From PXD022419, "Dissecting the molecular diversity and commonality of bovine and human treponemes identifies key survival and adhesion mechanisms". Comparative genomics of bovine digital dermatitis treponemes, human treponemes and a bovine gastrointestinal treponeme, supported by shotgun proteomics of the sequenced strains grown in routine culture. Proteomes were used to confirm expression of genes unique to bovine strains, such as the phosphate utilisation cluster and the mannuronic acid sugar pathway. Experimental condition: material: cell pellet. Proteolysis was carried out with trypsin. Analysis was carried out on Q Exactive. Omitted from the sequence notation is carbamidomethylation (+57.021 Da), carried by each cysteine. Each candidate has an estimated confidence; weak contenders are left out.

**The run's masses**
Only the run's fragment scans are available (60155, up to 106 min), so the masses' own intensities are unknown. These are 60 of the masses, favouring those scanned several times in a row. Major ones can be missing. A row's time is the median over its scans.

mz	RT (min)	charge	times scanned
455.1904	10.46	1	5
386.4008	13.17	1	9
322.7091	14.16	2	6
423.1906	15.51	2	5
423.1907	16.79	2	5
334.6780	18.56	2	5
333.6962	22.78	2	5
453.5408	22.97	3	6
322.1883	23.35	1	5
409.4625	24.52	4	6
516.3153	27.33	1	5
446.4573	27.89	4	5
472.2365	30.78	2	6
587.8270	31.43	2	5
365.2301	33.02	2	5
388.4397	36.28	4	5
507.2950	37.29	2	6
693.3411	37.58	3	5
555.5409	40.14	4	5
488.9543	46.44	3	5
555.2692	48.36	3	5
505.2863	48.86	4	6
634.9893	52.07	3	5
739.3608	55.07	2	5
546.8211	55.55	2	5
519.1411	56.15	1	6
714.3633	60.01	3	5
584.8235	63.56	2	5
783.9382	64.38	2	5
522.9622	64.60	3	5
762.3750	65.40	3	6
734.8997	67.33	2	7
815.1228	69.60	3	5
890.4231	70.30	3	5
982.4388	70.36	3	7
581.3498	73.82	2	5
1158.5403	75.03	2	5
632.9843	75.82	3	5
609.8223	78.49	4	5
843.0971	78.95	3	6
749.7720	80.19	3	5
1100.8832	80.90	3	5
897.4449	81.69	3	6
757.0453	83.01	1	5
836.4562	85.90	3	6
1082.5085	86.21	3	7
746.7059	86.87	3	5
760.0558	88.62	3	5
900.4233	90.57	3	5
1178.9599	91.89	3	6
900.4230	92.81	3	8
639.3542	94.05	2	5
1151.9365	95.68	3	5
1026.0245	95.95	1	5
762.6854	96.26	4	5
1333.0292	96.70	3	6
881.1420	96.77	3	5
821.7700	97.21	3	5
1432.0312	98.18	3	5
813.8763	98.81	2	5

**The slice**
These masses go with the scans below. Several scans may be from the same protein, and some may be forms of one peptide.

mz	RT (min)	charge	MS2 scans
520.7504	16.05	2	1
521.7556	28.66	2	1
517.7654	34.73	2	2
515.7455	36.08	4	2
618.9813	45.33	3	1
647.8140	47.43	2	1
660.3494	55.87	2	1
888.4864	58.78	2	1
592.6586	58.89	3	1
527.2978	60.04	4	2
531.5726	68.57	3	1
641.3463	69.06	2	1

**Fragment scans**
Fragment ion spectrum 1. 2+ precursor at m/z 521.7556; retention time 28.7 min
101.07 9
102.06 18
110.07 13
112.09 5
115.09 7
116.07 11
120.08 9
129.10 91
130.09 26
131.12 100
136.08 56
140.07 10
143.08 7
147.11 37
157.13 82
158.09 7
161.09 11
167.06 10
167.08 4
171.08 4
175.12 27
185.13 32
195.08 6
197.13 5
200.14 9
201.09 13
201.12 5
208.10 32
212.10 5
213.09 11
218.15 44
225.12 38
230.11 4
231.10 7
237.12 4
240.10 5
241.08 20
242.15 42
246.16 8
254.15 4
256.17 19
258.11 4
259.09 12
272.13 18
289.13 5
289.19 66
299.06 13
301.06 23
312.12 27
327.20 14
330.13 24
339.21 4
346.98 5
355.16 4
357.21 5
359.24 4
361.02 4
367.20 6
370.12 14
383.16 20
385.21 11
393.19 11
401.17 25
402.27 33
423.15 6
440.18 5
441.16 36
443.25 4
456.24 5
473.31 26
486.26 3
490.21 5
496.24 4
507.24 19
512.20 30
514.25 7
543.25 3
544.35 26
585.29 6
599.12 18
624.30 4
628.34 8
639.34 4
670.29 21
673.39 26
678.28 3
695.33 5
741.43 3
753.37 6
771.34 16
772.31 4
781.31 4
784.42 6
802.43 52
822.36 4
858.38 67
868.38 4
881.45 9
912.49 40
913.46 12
Ranked matches:
1) ALSTYNSMR, probability 0.99
Fragment ions: 112.09 (Imm-R-NH3); 136.08 (Imm-Y); 157.13 (a(2)); 158.09 (y(1)-NH3); 175.12 (y(1)); 185.13 (b(2)); 254.15 (b(3)-H2O); 289.13 (y(2)-NH3); 393.19 (y(3)); 490.21 (y(4)-NH3); 507.24 (y(4)); 670.29 (y(5)); 771.34 (y(6)); 858.38 (y(7)); 868.38 (b(8))

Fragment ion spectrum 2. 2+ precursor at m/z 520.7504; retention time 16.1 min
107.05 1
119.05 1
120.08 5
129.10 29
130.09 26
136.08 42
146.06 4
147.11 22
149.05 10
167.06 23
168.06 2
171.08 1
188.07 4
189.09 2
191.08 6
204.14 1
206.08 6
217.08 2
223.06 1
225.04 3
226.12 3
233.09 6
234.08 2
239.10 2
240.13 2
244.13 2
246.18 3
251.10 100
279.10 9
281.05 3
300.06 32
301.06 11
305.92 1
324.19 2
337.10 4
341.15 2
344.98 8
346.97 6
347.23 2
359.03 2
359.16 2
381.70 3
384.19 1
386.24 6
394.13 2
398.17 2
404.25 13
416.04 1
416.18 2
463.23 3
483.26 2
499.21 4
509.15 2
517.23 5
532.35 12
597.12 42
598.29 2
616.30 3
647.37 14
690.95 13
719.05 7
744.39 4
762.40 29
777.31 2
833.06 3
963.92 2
Ranked matches:
1) DYDDKGTVK, probability 0.99
Fragment ions: 129.10 (y(1)-H2O); 130.09 (y(1)-NH3); 136.08 (Imm-Y); 147.11 (y(1)); 244.13 (int. DK); 246.18 (y(2)); 251.10 (a(2)); 279.10 (b(2)); 324.19 (y(6)++); 347.23 (y(3)); 359.16 (int. DDK); 381.70 (y(7)++); 386.24 (y(4)-H2O); 394.13 (b(3)); 398.17 (b(7)++); 404.25 (y(4)); 416.18 (int. DDKG); 463.23 (y(8)++); 509.15 (b(4)); 532.35 (y(5)); 647.37 (y(6)); 744.39 (y(7)-H2O); 762.40 (y(7)); 777.31 (b(7)-H2O)

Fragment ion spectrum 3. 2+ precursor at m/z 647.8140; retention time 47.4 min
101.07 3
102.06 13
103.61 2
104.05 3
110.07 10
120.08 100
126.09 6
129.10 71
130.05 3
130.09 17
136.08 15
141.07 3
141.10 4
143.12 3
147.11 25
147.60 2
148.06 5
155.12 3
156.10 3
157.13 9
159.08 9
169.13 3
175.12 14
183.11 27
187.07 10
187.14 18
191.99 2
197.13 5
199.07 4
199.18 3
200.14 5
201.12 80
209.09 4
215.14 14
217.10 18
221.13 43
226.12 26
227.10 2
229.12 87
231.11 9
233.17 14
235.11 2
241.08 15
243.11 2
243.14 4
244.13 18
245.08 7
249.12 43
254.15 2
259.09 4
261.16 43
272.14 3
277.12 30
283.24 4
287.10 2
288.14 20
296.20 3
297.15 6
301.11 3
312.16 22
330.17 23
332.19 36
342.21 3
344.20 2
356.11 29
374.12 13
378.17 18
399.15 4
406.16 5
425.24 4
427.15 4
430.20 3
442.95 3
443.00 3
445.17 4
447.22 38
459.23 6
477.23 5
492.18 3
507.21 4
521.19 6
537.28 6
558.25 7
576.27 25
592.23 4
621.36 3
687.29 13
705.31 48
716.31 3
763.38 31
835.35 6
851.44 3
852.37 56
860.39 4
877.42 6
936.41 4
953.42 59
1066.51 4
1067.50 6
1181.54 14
Ranked matches:
1) IDITFEEDANK, probability 0.99
Fragment ions: 102.06 (Imm-E); 120.08 (Imm-F); 129.10 (y(1)-H2O); 130.09 (y(1)-NH3); 147.11 (y(1)); 159.08 (int. DA-CO); 187.07 (int. DA); 187.14 (int. IT-CO); 197.13 (int. IT-H2O); 201.12 (a(2)); 215.14 (int. IT); 221.13 (int. TF-CO); 229.12 (b(2)); 231.11 (int. TF-H2O); 241.08 (int. EE-H2O); 243.14 (y(2)-H2O); 244.13 (y(2)-NH3); 245.08 (int. ED); 249.12 (int. TF); 259.09 (int. EE); 261.16 (y(2)); 277.12 (int. FE); 301.11 (int. DAN); 312.16 (int. DIT-H2O); 330.17 (int. DIT); 332.19 (y(3)); 342.21 (b(3)); 356.11 (int. EED-H2O); 374.12 (int. EED); 378.17 (int. TFE); 406.16 (int. FEE); 425.24 (b(4)-H2O); 430.20 (y(4)-NH3); 447.22 (y(4)); 477.23 (int. DITF); 507.21 (int. TFEE); 521.19 (int. FEED); 558.25 (y(5)-H2O); 576.27 (y(5)); 687.29 (y(6)-H2O); 705.31 (y(6)); 835.35 (y(7)-NH3); 852.37 (y(7)); 953.42 (y(8)); 1066.51 (y(9)); 1181.54 (y(10))

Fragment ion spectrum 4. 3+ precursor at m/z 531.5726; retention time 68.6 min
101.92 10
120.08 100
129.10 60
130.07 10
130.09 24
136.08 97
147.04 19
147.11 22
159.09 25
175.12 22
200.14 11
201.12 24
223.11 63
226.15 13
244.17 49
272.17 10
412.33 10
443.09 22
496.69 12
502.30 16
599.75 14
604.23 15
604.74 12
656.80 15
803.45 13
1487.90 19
Ranked matches: none found

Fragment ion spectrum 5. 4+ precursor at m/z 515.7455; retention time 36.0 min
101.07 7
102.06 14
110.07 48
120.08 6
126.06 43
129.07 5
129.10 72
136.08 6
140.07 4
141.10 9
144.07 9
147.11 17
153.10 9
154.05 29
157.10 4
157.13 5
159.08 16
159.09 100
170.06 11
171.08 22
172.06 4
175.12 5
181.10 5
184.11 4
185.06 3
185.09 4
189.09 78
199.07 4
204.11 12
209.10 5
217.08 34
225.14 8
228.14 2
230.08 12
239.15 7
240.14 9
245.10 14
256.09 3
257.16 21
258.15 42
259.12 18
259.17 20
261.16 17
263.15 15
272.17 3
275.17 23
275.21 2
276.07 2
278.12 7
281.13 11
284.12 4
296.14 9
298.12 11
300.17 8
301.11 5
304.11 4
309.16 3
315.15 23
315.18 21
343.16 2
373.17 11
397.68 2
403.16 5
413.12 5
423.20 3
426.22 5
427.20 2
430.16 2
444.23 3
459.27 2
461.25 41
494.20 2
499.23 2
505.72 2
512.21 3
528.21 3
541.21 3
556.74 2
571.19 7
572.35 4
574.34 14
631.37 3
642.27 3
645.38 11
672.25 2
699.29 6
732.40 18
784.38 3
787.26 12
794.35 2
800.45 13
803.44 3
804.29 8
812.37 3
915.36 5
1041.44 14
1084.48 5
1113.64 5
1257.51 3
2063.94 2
Ranked matches:
1) SESAHCDKINDASALWQK, probability 0.99
Fragment ions: 101.07 (Imm-Q); 102.06 (Imm-E); 110.07 (Imm-H); 129.10 (y(1)-H2O); 147.11 (y(1)); 159.08 (int. SA); 159.09 (Imm-W); 189.09 (a(2)); 199.07 (b(2)-H2O); 209.10 (int. AH); 217.08 (b(2)); 228.14 (int. IN); 230.08 (int. ND); 257.16 (y(2)-H2O); 258.15 (y(2)-NH3); 275.17 (y(2)); 276.07 (int. CD); 278.12 (int. SAH-H2O); 296.14 (int. SAH); 300.17 (int. LW); 301.11 (int. NDA); 304.11 (b(3)); 315.15 (int. WQ); 343.16 (int. IND); 413.12 (int. HCD); 444.23 (y(3)-NH3); 461.25 (y(3)); 494.20 (b(5)-H2O); 505.72 (b(9)-H2O++); 512.21 (b(5)); 574.34 (y(4)); 645.38 (y(5)); 672.25 (b(6)); 699.29 (b(13)-H2O++); 732.40 (y(6)); 787.26 (b(7)); 803.44 (y(7)); 915.36 (b(8)); 1257.51 (b(11))

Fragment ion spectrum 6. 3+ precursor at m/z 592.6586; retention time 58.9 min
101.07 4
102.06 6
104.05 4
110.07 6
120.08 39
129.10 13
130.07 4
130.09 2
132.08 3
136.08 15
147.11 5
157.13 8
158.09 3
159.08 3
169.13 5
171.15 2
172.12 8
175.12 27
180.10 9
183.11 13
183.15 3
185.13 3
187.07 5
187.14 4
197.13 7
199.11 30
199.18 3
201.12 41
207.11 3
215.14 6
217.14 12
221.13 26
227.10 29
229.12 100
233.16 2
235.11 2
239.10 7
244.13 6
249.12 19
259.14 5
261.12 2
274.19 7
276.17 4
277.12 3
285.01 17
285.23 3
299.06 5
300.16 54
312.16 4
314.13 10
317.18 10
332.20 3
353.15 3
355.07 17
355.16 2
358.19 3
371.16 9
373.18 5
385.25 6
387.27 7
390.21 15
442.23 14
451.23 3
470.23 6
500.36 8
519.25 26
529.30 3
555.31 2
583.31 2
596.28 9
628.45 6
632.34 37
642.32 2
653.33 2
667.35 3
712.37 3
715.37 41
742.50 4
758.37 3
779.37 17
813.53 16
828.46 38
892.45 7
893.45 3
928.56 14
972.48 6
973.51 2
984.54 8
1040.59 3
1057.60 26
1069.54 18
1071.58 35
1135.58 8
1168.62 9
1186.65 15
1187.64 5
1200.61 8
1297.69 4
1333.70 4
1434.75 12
Compared with scan 3, the neutral mass is about 481.34 Da heavier. Shared peaks include that scan's b(2). Moved by the same mass: that scan's y(1) to 628.45 (y(5) here), y(2) to 742.50 (y(6) here), y(3) to 813.53 (y(7) here), y(4) to 928.56 (y(8) here), y(5) to 1057.60 (y(9) here).
Ranked matches:
1) IDITFEEDANKLIVR, probability 0.99
Fragment ions: 102.06 (Imm-E); 120.08 (Imm-F); 158.09 (y(1)-NH3); 175.12 (y(1)); 201.12 (a(2)); 229.12 (b(2)); 274.19 (y(2)); 387.27 (y(3)); 500.36 (y(4)); 529.30 (y(9)++); 628.45 (y(5)); 667.35 (y(11)++); 742.50 (y(6)); 813.53 (y(7)); 928.56 (y(8)); 1040.59 (y(9)-NH3); 1057.60 (y(9)); 1168.62 (y(10)-H2O); 1186.65 (y(10)); 1333.70 (y(11)); 1434.75 (y(12))
Likely also present: IDALPESGVLM(ox)LENTR, charge 3, m/z 591.98; its peaks: 276.17 (y(2)); 300.16 (b(3)); 390.21 (y(3)); 519.25 (y(4)); 632.34 (y(5)); 779.37 (y(6)); 892.45 (y(7)); 1135.58 (y(10))

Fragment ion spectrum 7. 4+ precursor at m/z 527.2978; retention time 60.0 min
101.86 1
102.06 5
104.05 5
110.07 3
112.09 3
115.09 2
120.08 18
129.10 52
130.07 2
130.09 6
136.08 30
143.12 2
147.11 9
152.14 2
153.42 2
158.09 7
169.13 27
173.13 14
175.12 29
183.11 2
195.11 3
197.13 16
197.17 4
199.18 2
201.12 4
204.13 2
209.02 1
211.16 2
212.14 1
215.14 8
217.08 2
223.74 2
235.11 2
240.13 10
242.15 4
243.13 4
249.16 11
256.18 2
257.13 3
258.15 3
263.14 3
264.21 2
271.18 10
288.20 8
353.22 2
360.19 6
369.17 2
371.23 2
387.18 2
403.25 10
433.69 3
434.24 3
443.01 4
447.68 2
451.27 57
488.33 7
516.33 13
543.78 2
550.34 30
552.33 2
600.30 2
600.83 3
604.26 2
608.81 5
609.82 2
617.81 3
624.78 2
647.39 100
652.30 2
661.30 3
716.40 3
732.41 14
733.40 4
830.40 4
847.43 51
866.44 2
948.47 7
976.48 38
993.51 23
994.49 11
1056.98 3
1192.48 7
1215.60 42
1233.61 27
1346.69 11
Ranked matches:
1) RVFITDDEKELLPVYLR, probability 0.99
Fragment ions: 102.06 (Imm-E); 112.09 (Imm-R-NH3); 120.08 (Imm-F); 136.08 (Imm-Y); 158.09 (y(1)-NH3); 169.13 (int. PV-CO); 175.12 (y(1)); 197.13 (int. PV); 215.14 (int. IT); 240.13 (int. EK-H2O); 243.13 (int. EL); 256.18 (b(2)); 258.15 (int. EK); 263.14 (int. VY); 271.18 (y(2)-NH3); 288.20 (y(2)); 353.22 (int. KEL-H2O); 360.19 (int. PVY); 371.23 (int. KEL); 403.25 (b(3)); 434.24 (y(3)-NH3); 451.27 (y(3)); 488.33 (a(4)); 516.33 (b(4)); 543.78 (b(9)-H2O++); 550.34 (y(4)); 647.39 (y(5)); 732.41 (b(6)); 830.40 (b(7)-NH3); 847.43 (b(7)); 976.48 (b(8)); 1215.60 (b(10)-H2O); 1233.61 (b(10)); 1346.69 (b(11))

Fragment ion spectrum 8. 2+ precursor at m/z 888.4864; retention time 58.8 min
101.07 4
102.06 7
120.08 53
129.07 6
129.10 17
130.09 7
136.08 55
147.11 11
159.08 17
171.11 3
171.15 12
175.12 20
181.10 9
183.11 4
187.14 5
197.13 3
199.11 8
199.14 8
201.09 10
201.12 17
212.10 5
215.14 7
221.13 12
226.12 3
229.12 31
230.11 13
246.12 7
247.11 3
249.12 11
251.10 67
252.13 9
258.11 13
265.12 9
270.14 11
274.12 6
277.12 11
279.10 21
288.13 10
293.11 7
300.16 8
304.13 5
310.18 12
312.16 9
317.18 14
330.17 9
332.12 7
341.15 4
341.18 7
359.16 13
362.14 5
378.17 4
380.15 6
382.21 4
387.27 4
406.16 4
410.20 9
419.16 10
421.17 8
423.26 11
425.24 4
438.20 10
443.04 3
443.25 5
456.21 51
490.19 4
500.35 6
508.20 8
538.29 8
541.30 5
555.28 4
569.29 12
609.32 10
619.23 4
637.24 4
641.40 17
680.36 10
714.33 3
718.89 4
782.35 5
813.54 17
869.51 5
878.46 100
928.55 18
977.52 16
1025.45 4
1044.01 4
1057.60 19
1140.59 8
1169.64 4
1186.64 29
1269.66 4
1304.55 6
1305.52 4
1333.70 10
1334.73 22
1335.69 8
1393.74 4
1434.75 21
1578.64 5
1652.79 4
Same neutral mass as scan 6, at another charge and at about the same time. The peaks in common include that scan's y(3), y(4), y(7), y(8), y(9), y(10), y(11) and y(12).
Ranked matches:
1) IDITFEEDANKLIVR, probability 0.99
Fragment ions: 102.06 (Imm-E); 120.08 (Imm-F); 175.12 (y(1)); 201.12 (a(2)); 229.12 (b(2)); 312.16 (int. DIT-H2O); 330.17 (int. DIT); 378.17 (int. TFE); 387.27 (y(3)); 406.16 (int. FEE); 425.24 (b(4)-H2O); 443.25 (b(4)); 500.35 (y(4)); 813.54 (y(7)); 928.55 (y(8)); 1057.60 (y(9)); 1169.64 (y(10)-NH3); 1186.64 (y(10)); 1333.70 (y(11)); 1434.75 (y(12))
Likely also present: DYTGAEYVPTAADLYK, charge 2, m/z 888.93; its peaks: 147.11 (y(1)); 279.10 (b(2)); 310.18 (y(2)); 380.15 (b(3)); 423.26 (y(3)); 508.20 (b(5)); 538.29 (y(4)); 609.32 (y(5)); 637.24 (b(6)); 680.36 (y(6)); 878.46 (y(8)); 977.52 (y(9)); 1140.59 (y(10))

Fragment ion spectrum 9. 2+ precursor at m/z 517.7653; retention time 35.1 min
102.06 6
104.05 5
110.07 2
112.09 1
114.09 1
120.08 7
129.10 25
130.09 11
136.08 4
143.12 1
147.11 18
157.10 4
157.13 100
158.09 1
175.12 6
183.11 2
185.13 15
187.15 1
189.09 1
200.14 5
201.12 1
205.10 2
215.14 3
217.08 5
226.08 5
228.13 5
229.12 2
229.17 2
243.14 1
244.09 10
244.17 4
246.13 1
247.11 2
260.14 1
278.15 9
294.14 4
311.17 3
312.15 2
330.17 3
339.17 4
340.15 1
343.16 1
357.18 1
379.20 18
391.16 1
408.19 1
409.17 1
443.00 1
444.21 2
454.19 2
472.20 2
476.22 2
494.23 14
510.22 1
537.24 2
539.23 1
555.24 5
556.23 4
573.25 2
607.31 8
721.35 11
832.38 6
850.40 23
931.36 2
Ranked matches:
1) AIENLDTMK, probability 0.99
Fragment ions: 102.06 (Imm-E); 104.05 (Imm-M); 129.10 (y(1)-H2O); 130.09 (y(1)-NH3); 147.11 (y(1)); 157.13 (a(2)); 185.13 (b(2)); 189.09 (int. DT-CO); 200.14 (int. NL-CO); 201.12 (int. LD-CO); 215.14 (int. IE-CO); 217.08 (int. DT); 226.08 (int. EN-H2O); 228.13 (int. NL); 229.12 (int. LD); 243.14 (int. IE); 244.09 (int. EN); 260.14 (y(2)-H2O); 278.15 (y(2)); 312.15 (int. LDT-H2O); 330.17 (int. LDT); 339.17 (int. IEN-H2O); 343.16 (int. NLD); 357.18 (int. IEN); 379.20 (y(3)); 444.21 (int. NLDT); 472.20 (int. ENLD); 476.22 (y(4)-H2O); 494.23 (y(4)); 607.31 (y(5)); 721.35 (y(6)); 832.38 (y(7)-H2O); 850.40 (y(7))

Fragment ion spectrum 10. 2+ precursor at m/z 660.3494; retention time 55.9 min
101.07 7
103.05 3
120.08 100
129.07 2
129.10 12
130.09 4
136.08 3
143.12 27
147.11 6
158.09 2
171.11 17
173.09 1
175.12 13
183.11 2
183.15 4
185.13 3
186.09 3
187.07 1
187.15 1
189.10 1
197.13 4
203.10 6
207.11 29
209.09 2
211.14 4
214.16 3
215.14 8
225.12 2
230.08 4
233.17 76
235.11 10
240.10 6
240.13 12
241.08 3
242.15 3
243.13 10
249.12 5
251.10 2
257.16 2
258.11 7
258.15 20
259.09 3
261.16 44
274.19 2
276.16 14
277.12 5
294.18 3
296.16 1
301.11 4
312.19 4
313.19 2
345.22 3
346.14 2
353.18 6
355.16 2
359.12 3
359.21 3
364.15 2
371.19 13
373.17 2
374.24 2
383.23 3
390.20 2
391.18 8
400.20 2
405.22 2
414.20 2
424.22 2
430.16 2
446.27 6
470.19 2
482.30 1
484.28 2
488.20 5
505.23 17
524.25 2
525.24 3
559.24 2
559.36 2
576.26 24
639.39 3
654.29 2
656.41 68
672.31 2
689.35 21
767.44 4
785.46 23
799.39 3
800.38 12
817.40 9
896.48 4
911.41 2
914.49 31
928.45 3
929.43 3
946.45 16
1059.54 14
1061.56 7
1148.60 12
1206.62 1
Ranked matches:
1) LFLEQLANDEK, probability 0.99
Fragment ions: 101.07 (Imm-Q); 120.08 (Imm-F); 129.10 (y(1)-H2O); 130.09 (y(1)-NH3); 147.11 (y(1)); 158.09 (int. AN-CO); 185.13 (int. LA); 186.09 (int. AN); 214.16 (int. QL-CO); 215.14 (int. LE-CO); 225.12 (int. LE-H2O); 230.08 (int. ND); 233.17 (a(2)); 240.10 (int. EQ-H2O); 242.15 (int. QL); 243.13 (int. LE); 258.11 (int. EQ); 258.15 (y(2)-H2O); 261.16 (b(2)); 276.16 (y(2)); 301.11 (int. AND); 313.19 (int. QLA); 353.18 (int. LEQ-H2O); 359.12 (int. NDE); 371.19 (int. LEQ); 373.17 (y(3)-H2O); 374.24 (b(3)); 390.20 (int. FLE); 391.18 (y(3)); 400.20 (y(7)-H2O++); 414.20 (int. LAND); 430.16 (int. ANDE); 484.28 (int. LEQL); 488.20 (y(4)-NH3); 505.23 (y(4)); 559.24 (y(5)-NH3); 576.26 (y(5)); 672.31 (y(6)-NH3); 689.35 (y(6)); 799.39 (y(7)-H2O); 800.38 (y(7)-NH3); 817.40 (y(7)); 928.45 (y(8)-H2O); 929.43 (y(8)-NH3); 946.45 (y(8)); 1059.54 (y(9))
Likely also present: GLSFEEPLTAVR, charge 2, m/z 659.86; its peaks: 171.11 (b(2)); 175.12 (y(1)); 274.19 (y(2)); 345.22 (y(3)); 405.22 (b(4)); 446.27 (y(4)); 559.36 (y(5)); 656.41 (y(6)); 785.46 (y(7)); 914.49 (y(8)); 1061.56 (y(9)); 1148.60 (y(10))

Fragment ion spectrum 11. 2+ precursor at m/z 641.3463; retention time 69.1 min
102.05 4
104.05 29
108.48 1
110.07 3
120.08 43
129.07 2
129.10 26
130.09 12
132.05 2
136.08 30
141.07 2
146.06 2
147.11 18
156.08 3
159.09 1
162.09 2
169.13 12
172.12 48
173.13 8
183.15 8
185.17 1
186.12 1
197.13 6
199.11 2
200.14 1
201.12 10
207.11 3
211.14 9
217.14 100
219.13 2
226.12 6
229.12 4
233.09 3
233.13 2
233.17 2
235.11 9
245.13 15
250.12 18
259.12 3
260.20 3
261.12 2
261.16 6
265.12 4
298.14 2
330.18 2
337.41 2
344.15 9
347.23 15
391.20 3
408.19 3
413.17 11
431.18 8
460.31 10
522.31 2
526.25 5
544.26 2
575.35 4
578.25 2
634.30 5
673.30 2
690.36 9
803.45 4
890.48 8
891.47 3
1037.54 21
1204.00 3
Ranked matches:
1) MIFSIDDLSIK, probability 0.99
Fragment ions: 104.05 (Imm-M); 120.08 (Imm-F); 129.10 (y(1)-H2O); 130.09 (y(1)-NH3); 147.11 (y(1)); 173.13 (int. SI-CO); 201.12 (int. SI); 207.11 (int. FS-CO); 217.14 (a(2)); 229.12 (int. ID); 233.17 (int. IF-CO); 235.11 (int. FS); 245.13 (b(2)); 260.20 (y(2)); 261.16 (int. IF); 344.15 (int. IDD); 347.23 (y(3)); 431.18 (int. SIDD); 460.31 (y(4)); 575.35 (y(5)); 690.36 (y(6)); 803.45 (y(7)); 890.48 (y(8)); 1037.54 (y(9))

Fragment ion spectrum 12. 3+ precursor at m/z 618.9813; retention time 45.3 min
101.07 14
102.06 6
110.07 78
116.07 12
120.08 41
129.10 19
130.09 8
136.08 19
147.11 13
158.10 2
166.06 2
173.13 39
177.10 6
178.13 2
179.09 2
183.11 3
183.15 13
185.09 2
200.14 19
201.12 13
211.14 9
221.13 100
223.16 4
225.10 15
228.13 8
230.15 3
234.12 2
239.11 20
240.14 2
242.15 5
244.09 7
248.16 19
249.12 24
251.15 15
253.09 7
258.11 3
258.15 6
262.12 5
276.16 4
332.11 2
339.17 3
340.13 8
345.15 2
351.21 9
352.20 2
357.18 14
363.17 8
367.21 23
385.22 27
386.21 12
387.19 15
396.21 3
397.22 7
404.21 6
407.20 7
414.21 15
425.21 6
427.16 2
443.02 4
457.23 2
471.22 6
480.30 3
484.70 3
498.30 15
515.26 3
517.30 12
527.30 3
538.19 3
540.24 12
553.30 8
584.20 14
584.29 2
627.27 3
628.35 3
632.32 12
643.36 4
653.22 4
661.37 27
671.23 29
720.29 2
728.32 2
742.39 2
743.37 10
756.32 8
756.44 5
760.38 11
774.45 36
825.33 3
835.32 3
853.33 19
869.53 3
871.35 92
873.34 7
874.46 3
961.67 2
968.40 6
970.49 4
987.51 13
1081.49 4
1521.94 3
Ranked matches:
1) SLSHDSEDPLLYLHTK, probability 0.99
Fragment ions: 102.06 (Imm-E); 110.07 (Imm-H); 116.07 (y(2)-NH3++); 129.10 (y(1)-H2O); 130.09 (y(1)-NH3); 136.08 (Imm-Y); 147.11 (y(1)); 173.13 (a(2)); 183.11 (b(2)-H2O); 183.15 (int. PL-CO); 201.12 (b(2)); 211.14 (int. PL); 223.16 (int. LH-CO); 225.10 (int. SH); 230.15 (y(2)-H2O); 239.11 (int. HT); 248.16 (y(2)); 251.15 (int. LH); 253.09 (int. HD); 332.11 (int. DSE); 340.13 (int. SHD); 352.20 (int. LHT); 367.21 (y(3)-H2O); 385.22 (y(3)); 397.22 (a(4)); 407.20 (b(4)-H2O); 414.21 (int. YLH); 425.21 (b(4)); 480.30 (y(4)-H2O); 484.70 (b(9)++); 498.30 (y(4)); 515.26 (int. YLHT); 527.30 (int. LYLH); 540.24 (b(5)); 627.27 (b(6)); 643.36 (y(5)-H2O); 661.37 (y(5)); 728.32 (a(7)); 756.32 (b(7)); 756.44 (y(6)-H2O); 774.45 (y(6)); 853.33 (b(8)-H2O); 869.53 (y(7)-H2O); 871.35 (b(8)); 968.40 (b(9)); 1081.49 (b(10))

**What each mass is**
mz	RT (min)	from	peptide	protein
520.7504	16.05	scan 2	DYDDKGTVK	htpG
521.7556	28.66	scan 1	ALSTYNSMR	Helix-turn-helix transcriptional regulator (A0AAE6IUY8)
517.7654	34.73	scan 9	AIENLDTMK	Helix-turn-helix transcriptional regulator (A0AAE6IUY8)
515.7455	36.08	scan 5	SESAHCDKINDASALWQK	htpG
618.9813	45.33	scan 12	SLSHDSEDPLLYLHTK	htpG
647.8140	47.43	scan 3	IDITFEEDANK	htpG
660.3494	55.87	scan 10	LFLEQLANDEK	htpG
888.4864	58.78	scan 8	IDITFEEDANKLIVR	htpG
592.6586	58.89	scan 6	IDITFEEDANKLIVR	htpG
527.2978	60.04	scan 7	RVFITDDEKELLPVYLR	htpG
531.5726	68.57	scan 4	unknown	-
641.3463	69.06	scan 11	MIFSIDDLSIK	Helix-turn-helix transcriptional regulator (A0AAE6IUY8)

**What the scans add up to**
- Scans 1, 9 and 11: 3 peptides of Helix-turn-helix transcriptional regulator (FUT82_12160, A0AAE6IUY8, Treponema phagedenis). These scans cover residues 28-47 and 94-102 of its 102 residues.
- Scans 2, 3, 5, 6, 7, 8, 10 and 12: 7 peptides of Chaperone protein HtpG (htpG, A0AAE6M825, Treponema phagedenis). These scans cover residues 62-76, 101-111, 222-248, 264-279 and 315-331 of its 638 residues.